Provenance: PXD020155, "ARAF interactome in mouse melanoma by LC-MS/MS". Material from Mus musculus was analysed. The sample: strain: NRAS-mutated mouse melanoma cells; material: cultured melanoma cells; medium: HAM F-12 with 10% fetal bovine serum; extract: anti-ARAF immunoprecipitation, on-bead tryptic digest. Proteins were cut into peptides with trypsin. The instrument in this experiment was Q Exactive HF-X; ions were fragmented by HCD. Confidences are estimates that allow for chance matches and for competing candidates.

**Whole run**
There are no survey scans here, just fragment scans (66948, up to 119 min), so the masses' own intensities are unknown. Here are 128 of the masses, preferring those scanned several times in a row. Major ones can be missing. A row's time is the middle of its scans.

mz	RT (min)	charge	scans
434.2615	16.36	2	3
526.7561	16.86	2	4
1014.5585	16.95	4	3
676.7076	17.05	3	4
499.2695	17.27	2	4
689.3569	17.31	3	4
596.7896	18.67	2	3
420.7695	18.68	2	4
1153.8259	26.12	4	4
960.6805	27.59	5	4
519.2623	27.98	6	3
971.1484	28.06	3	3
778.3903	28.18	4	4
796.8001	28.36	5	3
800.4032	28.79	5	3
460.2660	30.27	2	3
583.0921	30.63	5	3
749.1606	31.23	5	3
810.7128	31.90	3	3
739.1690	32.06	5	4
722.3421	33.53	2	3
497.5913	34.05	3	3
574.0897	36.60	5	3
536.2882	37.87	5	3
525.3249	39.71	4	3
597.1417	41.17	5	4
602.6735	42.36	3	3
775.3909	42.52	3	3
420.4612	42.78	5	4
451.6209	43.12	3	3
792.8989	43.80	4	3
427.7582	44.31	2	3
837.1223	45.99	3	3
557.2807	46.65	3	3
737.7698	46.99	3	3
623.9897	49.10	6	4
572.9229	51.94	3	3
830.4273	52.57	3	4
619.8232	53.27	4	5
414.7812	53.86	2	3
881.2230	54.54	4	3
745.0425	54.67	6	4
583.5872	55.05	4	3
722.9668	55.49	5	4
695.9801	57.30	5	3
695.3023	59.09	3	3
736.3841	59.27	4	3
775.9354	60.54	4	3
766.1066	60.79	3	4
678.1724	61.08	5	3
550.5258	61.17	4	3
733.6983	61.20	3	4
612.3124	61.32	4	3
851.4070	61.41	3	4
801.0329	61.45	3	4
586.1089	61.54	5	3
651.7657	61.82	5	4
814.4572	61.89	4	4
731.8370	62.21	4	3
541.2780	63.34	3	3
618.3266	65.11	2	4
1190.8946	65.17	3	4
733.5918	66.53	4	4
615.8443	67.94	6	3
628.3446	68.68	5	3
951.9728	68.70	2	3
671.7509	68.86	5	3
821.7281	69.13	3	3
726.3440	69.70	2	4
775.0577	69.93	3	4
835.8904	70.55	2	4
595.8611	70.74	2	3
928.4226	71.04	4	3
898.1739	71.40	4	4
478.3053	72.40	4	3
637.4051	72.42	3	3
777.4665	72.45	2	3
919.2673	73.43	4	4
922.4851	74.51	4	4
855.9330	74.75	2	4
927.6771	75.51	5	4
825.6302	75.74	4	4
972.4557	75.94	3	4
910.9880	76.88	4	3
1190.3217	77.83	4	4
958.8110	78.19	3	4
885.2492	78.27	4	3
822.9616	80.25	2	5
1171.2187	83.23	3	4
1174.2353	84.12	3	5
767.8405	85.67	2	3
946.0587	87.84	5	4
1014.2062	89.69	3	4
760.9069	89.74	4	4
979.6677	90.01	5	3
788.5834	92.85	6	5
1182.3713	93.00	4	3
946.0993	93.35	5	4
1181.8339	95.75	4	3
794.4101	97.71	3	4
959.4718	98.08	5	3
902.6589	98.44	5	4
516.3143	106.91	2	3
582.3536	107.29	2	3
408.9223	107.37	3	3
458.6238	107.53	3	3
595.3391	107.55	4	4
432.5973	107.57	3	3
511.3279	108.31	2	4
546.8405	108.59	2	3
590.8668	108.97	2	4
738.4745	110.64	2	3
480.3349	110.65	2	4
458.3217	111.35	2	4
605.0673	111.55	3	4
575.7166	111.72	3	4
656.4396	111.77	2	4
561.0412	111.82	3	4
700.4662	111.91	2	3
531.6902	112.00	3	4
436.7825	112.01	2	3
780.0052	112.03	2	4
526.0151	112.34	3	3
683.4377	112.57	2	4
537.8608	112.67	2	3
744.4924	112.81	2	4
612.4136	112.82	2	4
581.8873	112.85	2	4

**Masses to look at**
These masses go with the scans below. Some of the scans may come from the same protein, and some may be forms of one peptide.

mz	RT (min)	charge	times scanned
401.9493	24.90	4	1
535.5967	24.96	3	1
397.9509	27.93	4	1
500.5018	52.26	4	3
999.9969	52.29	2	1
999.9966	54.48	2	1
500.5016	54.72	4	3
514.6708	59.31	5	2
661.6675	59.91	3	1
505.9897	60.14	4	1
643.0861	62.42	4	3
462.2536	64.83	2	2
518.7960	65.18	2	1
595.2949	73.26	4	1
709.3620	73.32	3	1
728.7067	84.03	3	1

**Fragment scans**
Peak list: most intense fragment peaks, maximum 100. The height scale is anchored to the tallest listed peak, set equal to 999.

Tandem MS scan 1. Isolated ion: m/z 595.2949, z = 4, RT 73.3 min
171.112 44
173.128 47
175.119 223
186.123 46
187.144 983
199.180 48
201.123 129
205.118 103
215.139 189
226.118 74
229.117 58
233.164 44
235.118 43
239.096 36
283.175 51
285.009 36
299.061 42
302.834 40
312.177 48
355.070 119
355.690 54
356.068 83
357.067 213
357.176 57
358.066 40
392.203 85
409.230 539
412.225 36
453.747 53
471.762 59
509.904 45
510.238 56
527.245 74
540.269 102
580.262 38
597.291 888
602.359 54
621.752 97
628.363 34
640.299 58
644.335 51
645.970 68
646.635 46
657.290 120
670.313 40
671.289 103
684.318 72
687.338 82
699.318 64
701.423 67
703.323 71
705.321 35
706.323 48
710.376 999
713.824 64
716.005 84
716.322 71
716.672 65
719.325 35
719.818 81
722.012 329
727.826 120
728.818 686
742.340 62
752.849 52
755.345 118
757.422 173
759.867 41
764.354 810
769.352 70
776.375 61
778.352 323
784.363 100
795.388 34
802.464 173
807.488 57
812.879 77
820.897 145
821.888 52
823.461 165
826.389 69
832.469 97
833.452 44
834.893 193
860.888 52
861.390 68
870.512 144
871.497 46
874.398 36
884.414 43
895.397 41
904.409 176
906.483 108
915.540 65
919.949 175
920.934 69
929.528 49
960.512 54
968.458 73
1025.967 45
Sequence: TIIDKSSEMGIENVILGMPHR and a potassium ion in place of a proton (+37.956 Da), position not fixed by the fragments
Posterior probability: 90%
Ion assignments:
m/z 171.11: internal GI
m/z 175.12: y1
m/z 187.14: a2
m/z 201.12: internal ID-CO
m/z 205.12: y3^2
m/z 215.14: b2
m/z 229.12: internal ID
m/z 235.12: internal PH
m/z 312.18: y2
m/z 355.69: y6^2
m/z 392.20: y3-NH3
m/z 409.23: y3
m/z 540.27: y4
m/z 580.26: y5-NH3
m/z 597.29: y5
m/z 645.97: y17^3
m/z 684.32: y18^3
m/z 687.34: y12^2
m/z 710.38: y6
m/z 719.82: b13-H2O^2
m/z 722.01: y19^3
m/z 728.82: b13^2
m/z 752.85: y13^2
m/z 769.35: b14-H2O^2
m/z 778.35: b14^2
m/z 823.46: y7
m/z 826.39: b15-NH3^2
m/z 834.89: b15^2
m/z 860.89: y15^2
m/z 861.39: y15^2 isotope
m/z 895.40: y16-H2O^2
m/z 904.41: y16^2
m/z 919.95: b17^2
m/z 968.46: y17^2
m/z 1025.97: y18^2

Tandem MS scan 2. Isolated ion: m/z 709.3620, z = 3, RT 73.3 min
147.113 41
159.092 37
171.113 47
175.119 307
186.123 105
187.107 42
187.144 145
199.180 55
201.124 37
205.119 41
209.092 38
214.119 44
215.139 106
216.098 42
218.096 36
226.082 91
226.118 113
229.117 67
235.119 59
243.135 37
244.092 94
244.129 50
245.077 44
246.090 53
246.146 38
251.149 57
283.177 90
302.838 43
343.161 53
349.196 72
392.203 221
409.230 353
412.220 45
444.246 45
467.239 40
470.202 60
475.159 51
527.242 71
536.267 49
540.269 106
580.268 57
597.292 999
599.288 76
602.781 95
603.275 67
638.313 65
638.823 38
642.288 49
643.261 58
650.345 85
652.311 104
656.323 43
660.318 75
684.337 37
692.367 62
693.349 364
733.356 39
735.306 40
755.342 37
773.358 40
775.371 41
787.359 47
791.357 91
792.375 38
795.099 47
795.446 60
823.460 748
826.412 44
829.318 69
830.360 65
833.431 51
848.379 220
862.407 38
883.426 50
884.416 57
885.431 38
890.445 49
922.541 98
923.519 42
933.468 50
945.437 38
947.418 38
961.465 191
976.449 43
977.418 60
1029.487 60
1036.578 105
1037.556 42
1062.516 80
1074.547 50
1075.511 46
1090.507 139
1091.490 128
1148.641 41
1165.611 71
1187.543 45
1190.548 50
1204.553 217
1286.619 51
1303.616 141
Against scan 1, this peptide measures about 252.09 Da lighter. Recurring here: scan 1's y1, y3, y3^2, y4, y5 and y7. Moved by the same mass, divided by the ion's charge: scan 1's b13^2 to 602.78 (b11^2 here), b14^2 to 652.31 (b12^2 here).
Sequence: IDKSSEMGIENVILGMPHR
Posterior probability: 99%
Ion assignments:
m/z 171.11: internal GI
m/z 175.12: y1
m/z 186.12: internal NV-CO
m/z 201.12: a2
m/z 205.12: y3^2
m/z 214.12: internal NV
m/z 215.14: internal IE-CO
m/z 216.10: internal EN-CO
m/z 226.08: internal EN-H2O
m/z 229.12: b2
m/z 235.12: internal PH
m/z 243.14: internal IE
m/z 244.09: internal EN
m/z 244.13: internal DK
m/z 343.16: internal ENV
m/z 392.20: y3-NH3
m/z 409.23: y3
m/z 444.25: b4
m/z 540.27: y4
m/z 580.27: y5-NH3
m/z 597.29: y5
m/z 602.78: b11^2
m/z 652.31: b12^2
m/z 660.32: b6
m/z 693.35: y6-NH3
m/z 773.36: b7-H2O
m/z 791.36: b7
m/z 823.46: y7
m/z 830.36: b8-H2O
m/z 848.38: b8
m/z 885.43: y16^2
m/z 933.47: a9
m/z 961.47: b9
m/z 1036.58: y9
m/z 1062.52: a10
m/z 1090.51: b10
m/z 1165.61: y10
m/z 1204.55: b11
m/z 1303.62: b12

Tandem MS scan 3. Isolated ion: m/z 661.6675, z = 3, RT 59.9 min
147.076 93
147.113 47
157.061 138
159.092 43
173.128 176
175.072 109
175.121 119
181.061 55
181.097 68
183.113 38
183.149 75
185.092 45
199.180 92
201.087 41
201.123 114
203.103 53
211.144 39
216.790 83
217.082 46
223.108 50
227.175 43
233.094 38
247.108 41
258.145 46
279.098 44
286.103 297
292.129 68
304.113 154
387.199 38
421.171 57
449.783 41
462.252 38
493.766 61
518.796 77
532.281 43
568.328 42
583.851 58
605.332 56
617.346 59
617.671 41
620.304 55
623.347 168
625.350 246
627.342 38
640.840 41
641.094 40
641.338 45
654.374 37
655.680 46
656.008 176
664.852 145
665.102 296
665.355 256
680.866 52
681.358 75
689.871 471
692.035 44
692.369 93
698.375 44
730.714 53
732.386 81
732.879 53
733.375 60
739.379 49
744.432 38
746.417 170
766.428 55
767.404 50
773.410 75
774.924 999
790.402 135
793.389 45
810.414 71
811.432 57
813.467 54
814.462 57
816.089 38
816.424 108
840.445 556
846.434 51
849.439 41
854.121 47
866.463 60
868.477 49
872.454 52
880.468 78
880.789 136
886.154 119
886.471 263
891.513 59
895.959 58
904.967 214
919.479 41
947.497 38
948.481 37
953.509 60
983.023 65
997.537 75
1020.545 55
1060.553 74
Sequence: SSEMGIENVILGMPHRGR
Posterior probability: 99%
Ion assignments:
m/z 147.08: a2
m/z 157.06: b2-H2O
m/z 175.07: b2
m/z 175.12: y1
m/z 199.18: internal IL-CO
m/z 217.08: internal SE
m/z 227.18: internal IL
m/z 286.10: b3-H2O
m/z 304.11: b3
m/z 462.25: y8^2
m/z 518.80: y9^2
m/z 568.33: y10^2
m/z 605.33: y5-NH3
m/z 625.35: y11^2
m/z 680.87: y12-H2O^2
m/z 681.36: y12-NH3^2
m/z 689.87: y12^2
m/z 746.42: y13^2
m/z 774.92: y14^2
m/z 793.39: y7-NH3
m/z 810.41: y7
m/z 840.45: y15^2
m/z 895.96: y16-H2O^2
m/z 904.97: y16^2
m/z 948.48: y17^2

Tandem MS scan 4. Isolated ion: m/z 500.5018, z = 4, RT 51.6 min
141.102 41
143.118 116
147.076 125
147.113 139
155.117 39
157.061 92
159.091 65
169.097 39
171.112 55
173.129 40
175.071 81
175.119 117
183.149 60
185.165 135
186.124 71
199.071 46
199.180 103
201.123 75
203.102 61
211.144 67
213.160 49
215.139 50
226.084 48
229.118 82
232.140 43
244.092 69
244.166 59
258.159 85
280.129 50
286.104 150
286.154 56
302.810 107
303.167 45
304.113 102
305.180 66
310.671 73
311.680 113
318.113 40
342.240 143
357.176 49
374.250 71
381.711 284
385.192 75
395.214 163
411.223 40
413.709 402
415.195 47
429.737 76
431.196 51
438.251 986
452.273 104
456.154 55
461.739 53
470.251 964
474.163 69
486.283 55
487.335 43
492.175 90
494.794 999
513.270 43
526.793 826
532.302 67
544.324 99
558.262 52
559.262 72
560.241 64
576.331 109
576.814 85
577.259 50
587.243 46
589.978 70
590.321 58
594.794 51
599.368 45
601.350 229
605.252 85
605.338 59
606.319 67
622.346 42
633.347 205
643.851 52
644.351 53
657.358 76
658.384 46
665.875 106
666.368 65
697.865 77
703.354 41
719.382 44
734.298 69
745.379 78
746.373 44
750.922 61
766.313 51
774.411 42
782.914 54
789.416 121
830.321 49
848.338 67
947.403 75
Compared with scan 3, this peptide measures about 16.00 Da heavier. Recurring here: scan 3's b2, b3 and y1. Moved by the same mass, divided by the ion's charge: that scan's y8^2 to 470.25, y9^2 to 526.79, y10^2 to 576.33, y11^2 to 633.35, y12^2 to 697.87.
Sequence: SSEMGIENVILGM(+15.99)PHRGR
Posterior probability: 99%
Ion assignments:
m/z 147.08: a2
m/z 157.06: b2-H2O
m/z 175.07: b2
m/z 175.12: y1
m/z 232.14: y2
m/z 286.10: b3-H2O
m/z 303.17: y5-NH3^2
m/z 304.11: b3
m/z 311.68: y5^2
m/z 318.11: internal EMG
m/z 357.18: internal IEN
m/z 381.71: y7-CH4SO^2
m/z 385.19: y6^2
m/z 413.71: y7^2
m/z 431.20: internal EMGI
m/z 438.25: y8-CH4SO^2
m/z 461.74: y8-NH3^2
m/z 470.25: y8^2
m/z 474.16: b5-H2O
m/z 492.18: b5
m/z 494.79: y9-CH4SO^2
m/z 526.79: y9^2
m/z 544.32: y10-CH4SO^2
m/z 576.33: y10^2
m/z 587.24: b6-H2O
m/z 601.35: y11-CH4SO^2
m/z 605.25: b6
m/z 622.35: y5
m/z 633.35: y11^2
m/z 697.87: y12^2
m/z 734.30: b7
m/z 750.92: y14-CH4SO^2
m/z 774.41: y14-NH3^2
m/z 782.91: y14^2
m/z 830.32: b8-H2O
m/z 848.34: b8
m/z 947.40: b9

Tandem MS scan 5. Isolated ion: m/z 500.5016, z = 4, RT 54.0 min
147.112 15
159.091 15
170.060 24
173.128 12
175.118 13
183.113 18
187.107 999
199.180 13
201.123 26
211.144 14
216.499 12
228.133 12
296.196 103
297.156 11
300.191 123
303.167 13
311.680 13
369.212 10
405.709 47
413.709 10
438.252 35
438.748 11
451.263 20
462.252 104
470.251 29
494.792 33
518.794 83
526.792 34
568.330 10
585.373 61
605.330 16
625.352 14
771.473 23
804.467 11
Compared with scan 3, the neutral mass is about 16.00 Da heavier. Shared peaks include that scan's y1, y8^2, y9^2, y10^2 and y11^2.
Sequence: SSEM(+15.99)GIENVILGMPHRGR
Posterior probability: 90%
Ion assignments:
m/z 175.12: y1
m/z 303.17: y5-NH3^2
m/z 311.68: y5^2
m/z 405.71: y7^2
m/z 462.25: y8^2
m/z 518.79: y9^2
m/z 568.33: y10^2
m/z 605.33: y5-NH3
m/z 625.35: y11^2

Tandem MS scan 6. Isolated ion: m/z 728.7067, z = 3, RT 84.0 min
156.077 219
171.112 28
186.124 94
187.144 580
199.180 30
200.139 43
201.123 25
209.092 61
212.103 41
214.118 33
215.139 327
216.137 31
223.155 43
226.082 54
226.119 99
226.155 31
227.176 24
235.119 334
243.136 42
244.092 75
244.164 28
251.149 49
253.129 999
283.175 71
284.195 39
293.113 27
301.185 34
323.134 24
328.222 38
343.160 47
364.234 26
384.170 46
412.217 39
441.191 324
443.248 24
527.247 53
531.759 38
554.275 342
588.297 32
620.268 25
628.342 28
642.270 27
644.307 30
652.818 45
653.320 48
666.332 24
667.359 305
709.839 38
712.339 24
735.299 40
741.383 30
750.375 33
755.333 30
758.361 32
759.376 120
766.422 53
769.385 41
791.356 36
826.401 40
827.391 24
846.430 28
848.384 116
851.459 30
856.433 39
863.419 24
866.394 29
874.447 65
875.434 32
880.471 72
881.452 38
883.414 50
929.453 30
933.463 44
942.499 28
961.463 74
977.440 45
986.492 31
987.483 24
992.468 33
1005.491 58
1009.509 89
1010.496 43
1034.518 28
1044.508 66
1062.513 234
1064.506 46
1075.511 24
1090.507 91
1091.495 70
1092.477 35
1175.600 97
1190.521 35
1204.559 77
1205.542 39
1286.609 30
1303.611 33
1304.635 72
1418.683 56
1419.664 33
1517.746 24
Sequence: TIIDKSSEMGIENVILGMPH
Posterior probability: 99%
Ion assignments:
m/z 156.08: y1
m/z 171.11: internal GI
m/z 186.12: internal NV-CO
m/z 187.14: a2
m/z 199.18: internal II-CO
m/z 214.12: internal NV
m/z 215.14: b2
m/z 226.08: internal EN-H2O
m/z 227.18: internal II
m/z 235.12: y2-H2O
m/z 244.09: internal EN
m/z 253.13: y2
m/z 284.20: internal ILG
m/z 328.22: b3
m/z 343.16: internal ENV
m/z 384.17: y3
m/z 441.19: y4
m/z 443.25: b4
m/z 531.76: b10^2
m/z 554.28: y5
m/z 588.30: b11^2
m/z 644.31: b12-NH3^2
m/z 652.82: b12^2
m/z 653.32: b12^2 isotope
m/z 667.36: y6
m/z 709.84: b13^2
m/z 750.38: b14-H2O^2
m/z 759.38: b14^2
m/z 766.42: y7
m/z 856.43: b8-H2O
m/z 874.45: b8
m/z 880.47: y8
m/z 987.48: b9-H2O
m/z 1005.49: b9
m/z 1009.51: y9
m/z 1034.52: a10
m/z 1044.51: b10-H2O
m/z 1062.51: b10
m/z 1175.60: b11
m/z 1304.64: b12
m/z 1418.68: b13
m/z 1517.75: b14

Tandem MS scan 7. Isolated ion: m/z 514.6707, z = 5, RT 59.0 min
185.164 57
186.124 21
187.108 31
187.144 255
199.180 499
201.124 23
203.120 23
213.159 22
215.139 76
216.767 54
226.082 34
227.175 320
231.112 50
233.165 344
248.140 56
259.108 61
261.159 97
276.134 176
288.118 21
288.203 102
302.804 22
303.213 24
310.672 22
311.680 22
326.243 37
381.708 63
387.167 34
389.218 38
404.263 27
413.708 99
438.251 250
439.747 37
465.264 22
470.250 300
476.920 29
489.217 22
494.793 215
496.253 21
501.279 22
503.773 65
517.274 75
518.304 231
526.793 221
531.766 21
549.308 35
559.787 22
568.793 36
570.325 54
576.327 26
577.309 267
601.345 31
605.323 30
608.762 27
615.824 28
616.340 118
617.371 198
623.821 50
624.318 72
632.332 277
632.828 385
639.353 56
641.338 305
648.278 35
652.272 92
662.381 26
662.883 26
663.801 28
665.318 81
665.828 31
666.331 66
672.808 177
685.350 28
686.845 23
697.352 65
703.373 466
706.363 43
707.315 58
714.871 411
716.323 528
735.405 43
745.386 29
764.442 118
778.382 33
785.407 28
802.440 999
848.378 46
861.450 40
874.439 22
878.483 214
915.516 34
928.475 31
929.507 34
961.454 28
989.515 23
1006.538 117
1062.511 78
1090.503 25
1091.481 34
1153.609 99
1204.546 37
Relative to scan 4, the neutral mass is about 570.34 Da heavier. The peaks in common include that scan's y5^2, y7^2, y8^2, y9^2 and y10^2. Shifted by that mass: that scan's b5 to 1062.51 (b10 here).
Sequence: TIIDKSSEMGIENVILGM(+15.99)PHRGR
Posterior probability: 90%
Ion assignments:
m/z 187.14: a2
m/z 215.14: b2
m/z 311.68: y5^2
m/z 381.71: y7-CH4SO^2
m/z 413.71: y7^2
m/z 438.25: y8-CH4SO^2
m/z 470.25: y8^2
m/z 494.79: y9-CH4SO^2
m/z 526.79: y9^2
m/z 576.33: y10^2
m/z 605.32: y5-NH3
m/z 1062.51: b10
Looks chimeric with: IFQFQNFVNTRK/3 at m/z 514.61, with b2 261.16, y2 303.21, b3 389.22, y3 404.26, y4 518.30, y5 617.37, y6 764.44, b6 778.38, y7 878.48, y8 1006.54, y9 1153.61

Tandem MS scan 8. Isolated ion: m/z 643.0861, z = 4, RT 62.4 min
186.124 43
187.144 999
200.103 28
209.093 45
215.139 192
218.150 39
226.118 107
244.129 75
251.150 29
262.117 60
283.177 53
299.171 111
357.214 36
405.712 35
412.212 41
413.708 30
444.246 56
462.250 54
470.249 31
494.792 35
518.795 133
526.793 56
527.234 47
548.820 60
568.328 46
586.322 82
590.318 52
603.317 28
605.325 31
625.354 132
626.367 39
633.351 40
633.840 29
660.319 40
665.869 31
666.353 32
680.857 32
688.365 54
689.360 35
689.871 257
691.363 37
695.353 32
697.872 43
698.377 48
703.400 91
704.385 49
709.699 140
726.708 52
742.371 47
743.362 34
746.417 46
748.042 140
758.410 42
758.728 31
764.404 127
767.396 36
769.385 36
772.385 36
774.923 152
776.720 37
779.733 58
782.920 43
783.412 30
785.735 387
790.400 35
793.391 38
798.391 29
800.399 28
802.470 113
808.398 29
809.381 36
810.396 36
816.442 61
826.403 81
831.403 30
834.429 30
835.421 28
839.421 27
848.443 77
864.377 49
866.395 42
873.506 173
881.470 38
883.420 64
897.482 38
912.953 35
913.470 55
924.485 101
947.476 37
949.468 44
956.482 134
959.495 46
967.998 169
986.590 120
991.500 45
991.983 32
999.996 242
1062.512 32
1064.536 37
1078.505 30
Compared with scan 5, the neutral mass is about 570.34 Da heavier. The peaks in common include scan 5's y7^2, y8^2, y9^2, y10^2 and y11^2.
Sequence: TIIDKSSEM(+15.99)GIENVILGMPHRGR
Posterior probability: 98%
Ion assignments:
m/z 187.14: a2
m/z 215.14: b2
m/z 244.13: internal DK
m/z 357.21: internal IDK
m/z 405.71: y7^2
m/z 444.25: internal IDKS
m/z 462.25: y8^2
m/z 518.80: y9^2
m/z 568.33: y10^2
m/z 605.33: y5-NH3
m/z 625.35: y11^2
m/z 680.86: y12-H2O^2
m/z 689.87: y12^2
m/z 709.70: y19^3
m/z 746.42: y13^2
m/z 748.04: y20^3
m/z 774.92: y14^2
m/z 785.74: y21^3
m/z 793.39: y7-NH3
m/z 816.44: y15-CH4SO^2
m/z 848.44: y15^2
m/z 912.95: y16^2
m/z 924.49: y17-CH4SO^2
m/z 947.48: y17-H2O^2
m/z 956.48: y17^2
m/z 968.00: y18-CH4SO^2
m/z 1000.00: y18^2
m/z 1078.51: b10

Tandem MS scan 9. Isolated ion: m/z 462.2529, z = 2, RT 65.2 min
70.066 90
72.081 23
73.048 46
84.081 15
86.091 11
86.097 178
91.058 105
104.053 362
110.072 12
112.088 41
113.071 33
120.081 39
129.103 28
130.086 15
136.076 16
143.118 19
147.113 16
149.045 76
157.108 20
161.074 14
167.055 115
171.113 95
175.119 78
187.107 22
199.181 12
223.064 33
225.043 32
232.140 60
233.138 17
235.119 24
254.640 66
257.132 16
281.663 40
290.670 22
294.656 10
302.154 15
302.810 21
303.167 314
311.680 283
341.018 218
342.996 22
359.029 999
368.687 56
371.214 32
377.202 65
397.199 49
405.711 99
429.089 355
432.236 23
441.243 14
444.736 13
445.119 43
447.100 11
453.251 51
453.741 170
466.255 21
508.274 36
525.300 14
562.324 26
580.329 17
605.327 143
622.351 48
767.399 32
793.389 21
Relative to scan 5, the neutral mass is about 1075.49 Da lighter. The peaks in common include that scan's y1, y5^2 and y7^2.
Sequence: LGMPHRGR
Posterior probability: 95%
Ion assignments:
m/z 70.07: immonium P
m/z 86.10: immonium L/I
m/z 104.05: immonium M
m/z 110.07: immonium H
m/z 112.09: immonium R-NH3
m/z 143.12: a2
m/z 157.11: y1-H2O
m/z 171.11: b2
m/z 175.12: y1
m/z 232.14: y2
m/z 235.12: internal PH
m/z 254.64: y4-NH3^2
m/z 302.15: b3
m/z 303.17: y5-NH3^2
m/z 311.68: y5^2
m/z 368.69: y6-NH3^2
m/z 371.21: y3-NH3
m/z 377.20: y6^2
m/z 397.20: y7-NH3^2
m/z 405.71: y7^2
m/z 453.25: p-H2O^2
m/z 453.74: p-NH3^2
m/z 508.27: y4-NH3
m/z 525.30: y4
m/z 605.33: y5-NH3
m/z 622.35: y5
m/z 793.39: y7-NH3

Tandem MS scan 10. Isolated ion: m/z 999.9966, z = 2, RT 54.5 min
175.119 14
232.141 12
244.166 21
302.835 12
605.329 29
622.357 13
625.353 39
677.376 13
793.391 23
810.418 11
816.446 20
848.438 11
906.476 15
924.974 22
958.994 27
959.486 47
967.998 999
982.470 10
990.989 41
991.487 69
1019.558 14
Same neutral mass as scan 4, in a different charge state, but 3 min later. A modification may sit on another residue here, which would move the fragments between the two sites. Recurring here: scan 4's y1, y2 and y5.
Sequence: SSEM(+15.99)GIENVILGMPHRGR
Posterior probability: 90%
Ion assignments:
m/z 175.12: y1
m/z 232.14: y2
m/z 605.33: y5-NH3
m/z 622.36: y5
m/z 625.35: y11^2
m/z 793.39: y7-NH3
m/z 810.42: y7
m/z 816.45: y15-CH4SO^2
m/z 848.44: y15^2
m/z 906.48: y8-NH3
m/z 968.00: p-CH4SO^2
m/z 990.99: p-H2O^2
m/z 991.49: p-NH3^2
m/z 1019.56: y9-NH3

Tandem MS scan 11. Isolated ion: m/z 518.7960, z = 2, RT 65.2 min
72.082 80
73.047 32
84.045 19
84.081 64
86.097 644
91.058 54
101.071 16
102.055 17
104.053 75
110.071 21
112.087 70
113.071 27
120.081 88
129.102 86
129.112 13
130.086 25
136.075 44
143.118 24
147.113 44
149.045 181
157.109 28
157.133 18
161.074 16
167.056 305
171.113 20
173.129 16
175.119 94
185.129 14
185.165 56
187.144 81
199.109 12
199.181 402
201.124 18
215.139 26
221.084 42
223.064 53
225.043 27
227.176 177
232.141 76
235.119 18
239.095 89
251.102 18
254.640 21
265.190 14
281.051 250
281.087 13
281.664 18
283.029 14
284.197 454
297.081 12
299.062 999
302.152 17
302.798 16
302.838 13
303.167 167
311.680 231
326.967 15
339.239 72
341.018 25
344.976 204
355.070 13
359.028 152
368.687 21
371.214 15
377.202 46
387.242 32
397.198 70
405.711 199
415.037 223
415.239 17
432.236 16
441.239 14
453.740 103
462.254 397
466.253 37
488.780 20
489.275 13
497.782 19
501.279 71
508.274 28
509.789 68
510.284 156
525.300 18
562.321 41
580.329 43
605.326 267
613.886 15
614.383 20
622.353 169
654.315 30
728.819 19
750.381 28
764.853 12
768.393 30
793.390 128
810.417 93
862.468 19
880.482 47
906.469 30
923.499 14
Compared with scan 9, this peptide measures about 113.09 Da heavier. Shared peaks include that scan's y1, y2, y4, y5, y5^2, y6^2 and y7^2. Shifted by that mass: scan 9's b2 to 284.20 (b3 here), b3 to 415.24 (b4 here).
Sequence: ILGMPHRGR
Posterior probability: 95%
Ion assignments:
m/z 86.10: immonium L/I
m/z 104.05: immonium M
m/z 110.07: immonium H
m/z 112.09: immonium R-NH3
m/z 129.11: immonium R
m/z 143.12: internal LG-CO
m/z 157.11: y1-H2O
m/z 171.11: internal LG
m/z 175.12: y1
m/z 199.18: a2
m/z 227.18: b2
m/z 232.14: y2
m/z 235.12: internal PH
m/z 254.64: y4-NH3^2
m/z 284.20: b3
m/z 302.15: internal LGM
m/z 303.17: y5-NH3^2
m/z 311.68: y5^2
m/z 368.69: y6-NH3^2
m/z 371.21: y3-NH3
m/z 377.20: y6^2
m/z 387.24: a4
m/z 397.20: y7-NH3^2
m/z 405.71: y7^2
m/z 415.24: b4
m/z 453.74: y8-NH3^2
m/z 462.25: y8^2
m/z 508.27: y4-NH3
m/z 509.79: p-H2O^2
m/z 510.28: p-NH3^2
m/z 525.30: y4
m/z 605.33: y5-NH3
m/z 622.35: y5
m/z 793.39: y7-NH3
m/z 810.42: y7
m/z 862.47: b8
m/z 906.47: y8-NH3
m/z 923.50: y8

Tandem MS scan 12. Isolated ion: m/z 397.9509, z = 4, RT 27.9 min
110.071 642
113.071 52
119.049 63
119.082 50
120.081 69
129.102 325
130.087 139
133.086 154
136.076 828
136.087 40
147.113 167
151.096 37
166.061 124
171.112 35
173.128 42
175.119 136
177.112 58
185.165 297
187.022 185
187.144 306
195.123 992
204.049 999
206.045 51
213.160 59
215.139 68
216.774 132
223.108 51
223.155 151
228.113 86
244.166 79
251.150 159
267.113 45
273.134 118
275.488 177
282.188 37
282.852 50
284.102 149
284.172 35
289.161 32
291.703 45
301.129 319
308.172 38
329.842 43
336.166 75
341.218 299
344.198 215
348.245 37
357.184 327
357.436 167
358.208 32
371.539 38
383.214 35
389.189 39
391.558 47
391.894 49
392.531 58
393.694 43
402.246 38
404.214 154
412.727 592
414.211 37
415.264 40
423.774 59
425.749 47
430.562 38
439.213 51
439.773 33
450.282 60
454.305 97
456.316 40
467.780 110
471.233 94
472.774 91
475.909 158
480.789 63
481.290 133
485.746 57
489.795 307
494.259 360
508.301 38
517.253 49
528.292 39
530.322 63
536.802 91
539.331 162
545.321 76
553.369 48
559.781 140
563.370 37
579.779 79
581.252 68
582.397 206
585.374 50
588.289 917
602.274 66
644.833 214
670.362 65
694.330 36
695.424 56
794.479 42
Sequence: YHLGMYHERINR
Posterior probability: 99%
Ion assignments:
m/z 110.07: immonium H
m/z 136.08: immonium Y
m/z 175.12: y1
m/z 273.13: a2
m/z 275.49: y6^3
m/z 289.16: y2
m/z 301.13: b2
m/z 308.17: internal HLG
m/z 329.84: y7^3
m/z 344.20: y5^2
m/z 357.18: y11^4
m/z 357.44: y11^4 isotope
m/z 392.53: y9^3
m/z 393.69: p-NH3^4
m/z 402.25: y3
m/z 404.21: y6-NH3^2
m/z 412.73: y6^2
m/z 414.21: b3
m/z 439.21: internal HLGM
m/z 471.23: b4
m/z 475.91: y11^3
m/z 485.75: y7-NH3^2
m/z 494.26: y7^2
m/z 559.78: y8^2
m/z 579.78: y9-NH3^2
m/z 588.29: y9^2
m/z 602.27: b5
m/z 644.83: y10^2
m/z 670.36: y5-NH3
Looks chimeric with: TLKLPPK/2 at m/z 398.77, with y1 147.11, b2 215.14, y2 244.17, y3 341.22, y4 454.31, b4 456.32, b5 553.37, y5 582.40

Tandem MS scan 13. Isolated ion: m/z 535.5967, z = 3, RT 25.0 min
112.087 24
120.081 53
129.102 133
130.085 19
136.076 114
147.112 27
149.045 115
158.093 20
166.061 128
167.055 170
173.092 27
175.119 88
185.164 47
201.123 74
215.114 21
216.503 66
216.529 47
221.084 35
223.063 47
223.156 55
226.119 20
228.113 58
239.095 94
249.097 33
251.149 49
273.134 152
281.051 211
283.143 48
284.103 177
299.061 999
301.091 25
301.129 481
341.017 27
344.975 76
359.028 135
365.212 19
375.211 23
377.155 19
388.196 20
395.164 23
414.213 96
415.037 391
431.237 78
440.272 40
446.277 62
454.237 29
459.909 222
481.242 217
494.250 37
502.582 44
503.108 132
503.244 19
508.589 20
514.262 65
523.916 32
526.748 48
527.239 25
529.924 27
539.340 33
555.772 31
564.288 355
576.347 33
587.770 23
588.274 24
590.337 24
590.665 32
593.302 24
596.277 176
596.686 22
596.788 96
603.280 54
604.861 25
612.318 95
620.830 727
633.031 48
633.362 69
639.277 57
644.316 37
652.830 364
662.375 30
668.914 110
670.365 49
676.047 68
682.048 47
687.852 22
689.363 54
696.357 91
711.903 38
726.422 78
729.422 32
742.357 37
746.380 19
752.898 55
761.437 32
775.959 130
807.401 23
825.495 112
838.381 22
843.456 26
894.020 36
Relative to scan 12, the neutral mass is about 15.99 Da heavier. Shared peaks include that scan's b2, b3 and y1. Shifted by that mass, divided by the ion's charge: that scan's y10^2 to 652.83, y11^3 to 481.24.
Sequence: YHLGM(+15.99)YHERINR
Posterior probability: 90%
Ion assignments:
m/z 112.09: immonium R-NH3
m/z 136.08: immonium Y
m/z 158.09: y1-NH3
m/z 175.12: y1
m/z 273.13: a2
m/z 301.13: b2
m/z 414.21: b3
m/z 481.24: y11^3
m/z 514.26: p-CH4SO^3
m/z 529.92: p-NH3^3
m/z 587.77: y9-NH3^2
m/z 588.27: y9-NH3^2 isotope
m/z 620.83: y10-CH4SO^2
m/z 644.32: y10-NH3^2
m/z 652.83: y10^2
m/z 670.37: y5-NH3

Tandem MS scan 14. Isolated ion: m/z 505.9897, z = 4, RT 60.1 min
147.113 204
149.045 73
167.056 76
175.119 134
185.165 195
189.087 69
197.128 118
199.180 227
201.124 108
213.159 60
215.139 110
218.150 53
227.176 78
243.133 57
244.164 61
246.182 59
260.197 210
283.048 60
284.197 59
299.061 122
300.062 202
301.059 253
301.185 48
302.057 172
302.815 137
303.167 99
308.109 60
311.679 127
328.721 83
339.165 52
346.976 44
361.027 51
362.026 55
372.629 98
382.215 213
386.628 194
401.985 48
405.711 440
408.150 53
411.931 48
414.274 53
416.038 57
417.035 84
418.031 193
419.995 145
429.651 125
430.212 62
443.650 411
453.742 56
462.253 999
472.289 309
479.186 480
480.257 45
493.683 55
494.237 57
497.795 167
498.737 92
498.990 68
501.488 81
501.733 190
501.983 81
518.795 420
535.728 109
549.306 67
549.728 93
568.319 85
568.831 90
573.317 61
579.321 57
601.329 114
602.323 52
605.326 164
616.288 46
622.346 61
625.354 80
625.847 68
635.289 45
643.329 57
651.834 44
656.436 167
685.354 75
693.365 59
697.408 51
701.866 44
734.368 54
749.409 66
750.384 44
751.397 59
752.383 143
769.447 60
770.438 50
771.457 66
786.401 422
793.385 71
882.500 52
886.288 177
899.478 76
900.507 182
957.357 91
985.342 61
Sequence: SSEMGIENVILGMPHRGR plus a calcium ion in place of two protons (+37.947 Da), site not determined
Posterior probability: 40%
Alternatives: another sequence or form (60%)
Ion assignments:
m/z 175.12: y1
m/z 284.20: internal ILG
m/z 303.17: y5-NH3^2
m/z 311.68: y5^2
m/z 405.71: y7^2
m/z 453.74: y8-NH3^2
m/z 462.25: y8^2
m/z 501.49: p-H2O^4
m/z 501.73: p-NH3^4
m/z 501.98: p-NH3^4 isotope
m/z 518.80: y9^2
m/z 568.32: y10^2
m/z 605.33: y5-NH3
m/z 616.29: b17^3
m/z 622.35: y5
m/z 625.35: y11^2
m/z 793.39: y7-NH3
m/z 886.29: b8
m/z 985.34: b9

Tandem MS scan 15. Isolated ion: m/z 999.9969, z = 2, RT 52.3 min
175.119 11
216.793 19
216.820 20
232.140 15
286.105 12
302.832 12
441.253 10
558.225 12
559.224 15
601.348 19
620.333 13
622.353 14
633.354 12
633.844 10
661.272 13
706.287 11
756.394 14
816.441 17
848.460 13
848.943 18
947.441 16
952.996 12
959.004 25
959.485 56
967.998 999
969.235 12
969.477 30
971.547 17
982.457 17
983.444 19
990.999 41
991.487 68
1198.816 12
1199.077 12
Sequence: SSEMGIENVILGM(+15.99)PHRGR
Posterior probability: 40%
Alternatives: SSEM(+15.99)GIENVILGMPHRGR (15%); another sequence or form (45%)
Ion assignments under the best match:
m/z 175.12: y1
m/z 232.14: y2
m/z 286.11: b3-H2O
m/z 601.35: y11-CH4SO^2
m/z 622.35: y5
m/z 633.35: y11^2
m/z 968.00: p-CH4SO^2
m/z 991.00: p-H2O^2
m/z 991.49: p-NH3^2

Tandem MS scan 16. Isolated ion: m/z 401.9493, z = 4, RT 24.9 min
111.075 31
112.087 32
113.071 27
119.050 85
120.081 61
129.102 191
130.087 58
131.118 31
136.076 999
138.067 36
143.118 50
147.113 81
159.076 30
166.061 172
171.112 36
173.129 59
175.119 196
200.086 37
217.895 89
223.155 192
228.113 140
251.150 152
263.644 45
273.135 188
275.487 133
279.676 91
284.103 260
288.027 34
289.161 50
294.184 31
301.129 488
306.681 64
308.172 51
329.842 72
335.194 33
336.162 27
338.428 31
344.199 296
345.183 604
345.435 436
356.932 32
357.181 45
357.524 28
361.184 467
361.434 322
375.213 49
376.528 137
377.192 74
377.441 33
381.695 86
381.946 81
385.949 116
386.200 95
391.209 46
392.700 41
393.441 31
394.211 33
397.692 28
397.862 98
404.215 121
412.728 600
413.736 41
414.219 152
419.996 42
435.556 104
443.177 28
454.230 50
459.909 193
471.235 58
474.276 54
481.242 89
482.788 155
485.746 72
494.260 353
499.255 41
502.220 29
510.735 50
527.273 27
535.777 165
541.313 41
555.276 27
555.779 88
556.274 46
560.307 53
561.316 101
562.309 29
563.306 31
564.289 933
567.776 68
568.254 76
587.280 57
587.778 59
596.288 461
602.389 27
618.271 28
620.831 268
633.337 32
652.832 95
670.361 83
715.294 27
The same neutral mass as scan 13, in a different charge state and at about the same time. Shared peaks include that scan's b2, y1, y10^2 and y11^3.
Sequence: YHLGM(+15.99)YHERINR
Posterior probability: 99%
Ion assignments:
m/z 112.09: immonium R-NH3
m/z 136.08: immonium Y
m/z 143.12: internal LG-CO
m/z 171.11: internal LG
m/z 175.12: y1
m/z 223.16: internal HL-CO
m/z 251.15: internal HL
m/z 273.14: a2
m/z 275.49: y6^3
m/z 279.68: y4^2
m/z 289.16: y2
m/z 301.13: b2
m/z 308.17: internal HLG
m/z 329.84: y7^3
m/z 335.19: y5-H2O^2
m/z 344.20: y5^2
m/z 361.18: y11^4
m/z 361.43: y11^4 isotope
m/z 385.95: p-CH4SO^4
m/z 386.20: p-CH4SO^4 isotope
m/z 397.69: p-NH3^4
m/z 397.86: y9^3
m/z 404.22: y6-NH3^2
m/z 412.73: y6^2
m/z 435.56: y10^3
m/z 471.24: b4
m/z 481.24: y11^3
m/z 485.75: y7-NH3^2
m/z 494.26: y7^2
m/z 535.78: y8-CH4SO^2
m/z 564.29: y9-CH4SO^2
m/z 567.78: y8^2
m/z 587.28: y9-H2O^2
m/z 587.78: y9-NH3^2
m/z 596.29: y9^2
m/z 618.27: b5
m/z 620.83: y10-CH4SO^2
m/z 652.83: y10^2
m/z 670.36: y5-NH3

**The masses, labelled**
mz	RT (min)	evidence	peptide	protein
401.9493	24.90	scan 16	YHLGM(+15.99)YHERINR	Ogdhl
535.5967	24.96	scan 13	YHLGM(+15.99)YHERINR	Ogdhl
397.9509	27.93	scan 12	YHLGMYHERINR	Ogdhl
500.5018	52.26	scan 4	SSEMGIENVILGM(+15.99)PHRGR	Ogdhl
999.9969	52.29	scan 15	SSEMGIENVILGM(+15.99)PHRGR (only a guess)	Ogdhl, if the peptide is right
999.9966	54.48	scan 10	SSEM(+15.99)GIENVILGMPHRGR	Ogdhl
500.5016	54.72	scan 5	SSEM(+15.99)GIENVILGMPHRGR	Ogdhl
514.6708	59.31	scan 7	TIIDKSSEMGIENVILGM(+15.99)PHRGR	Ogdhl
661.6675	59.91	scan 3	SSEMGIENVILGMPHRGR	Ogdhl
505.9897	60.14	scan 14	SSEMGIENVILGMPHRGR and a calcium ion in place of two protons (+37.947 Da), position not fixed by the fragments (only a guess)	Ogdhl, if the peptide is right
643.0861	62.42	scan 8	TIIDKSSEM(+15.99)GIENVILGMPHRGR	Ogdhl
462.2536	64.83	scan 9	LGMPHRGR	Ogdhl
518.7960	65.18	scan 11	ILGMPHRGR	Ogdhl
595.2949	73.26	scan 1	TIIDKSSEMGIENVILGMPHR and a potassium ion in place of a proton (+37.956 Da), position not fixed by the fragments	Ogdhl
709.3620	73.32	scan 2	IDKSSEMGIENVILGMPHR	Ogdhl
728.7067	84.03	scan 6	TIIDKSSEMGIENVILGMPH	Ogdhl

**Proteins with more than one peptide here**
- Scans 1, 2, 3, 4, 5, 6, 7, 8, 9, 10, 11, 12, 13 and 16: 8 peptides of 2-oxoglutarate dehydrogenase-like, mitochondrial (Ogdhl, B2RXT3). These scans cover residues 279-301 and 336-347 of its 1010 residues. Scans 14 and 15 may belong here too.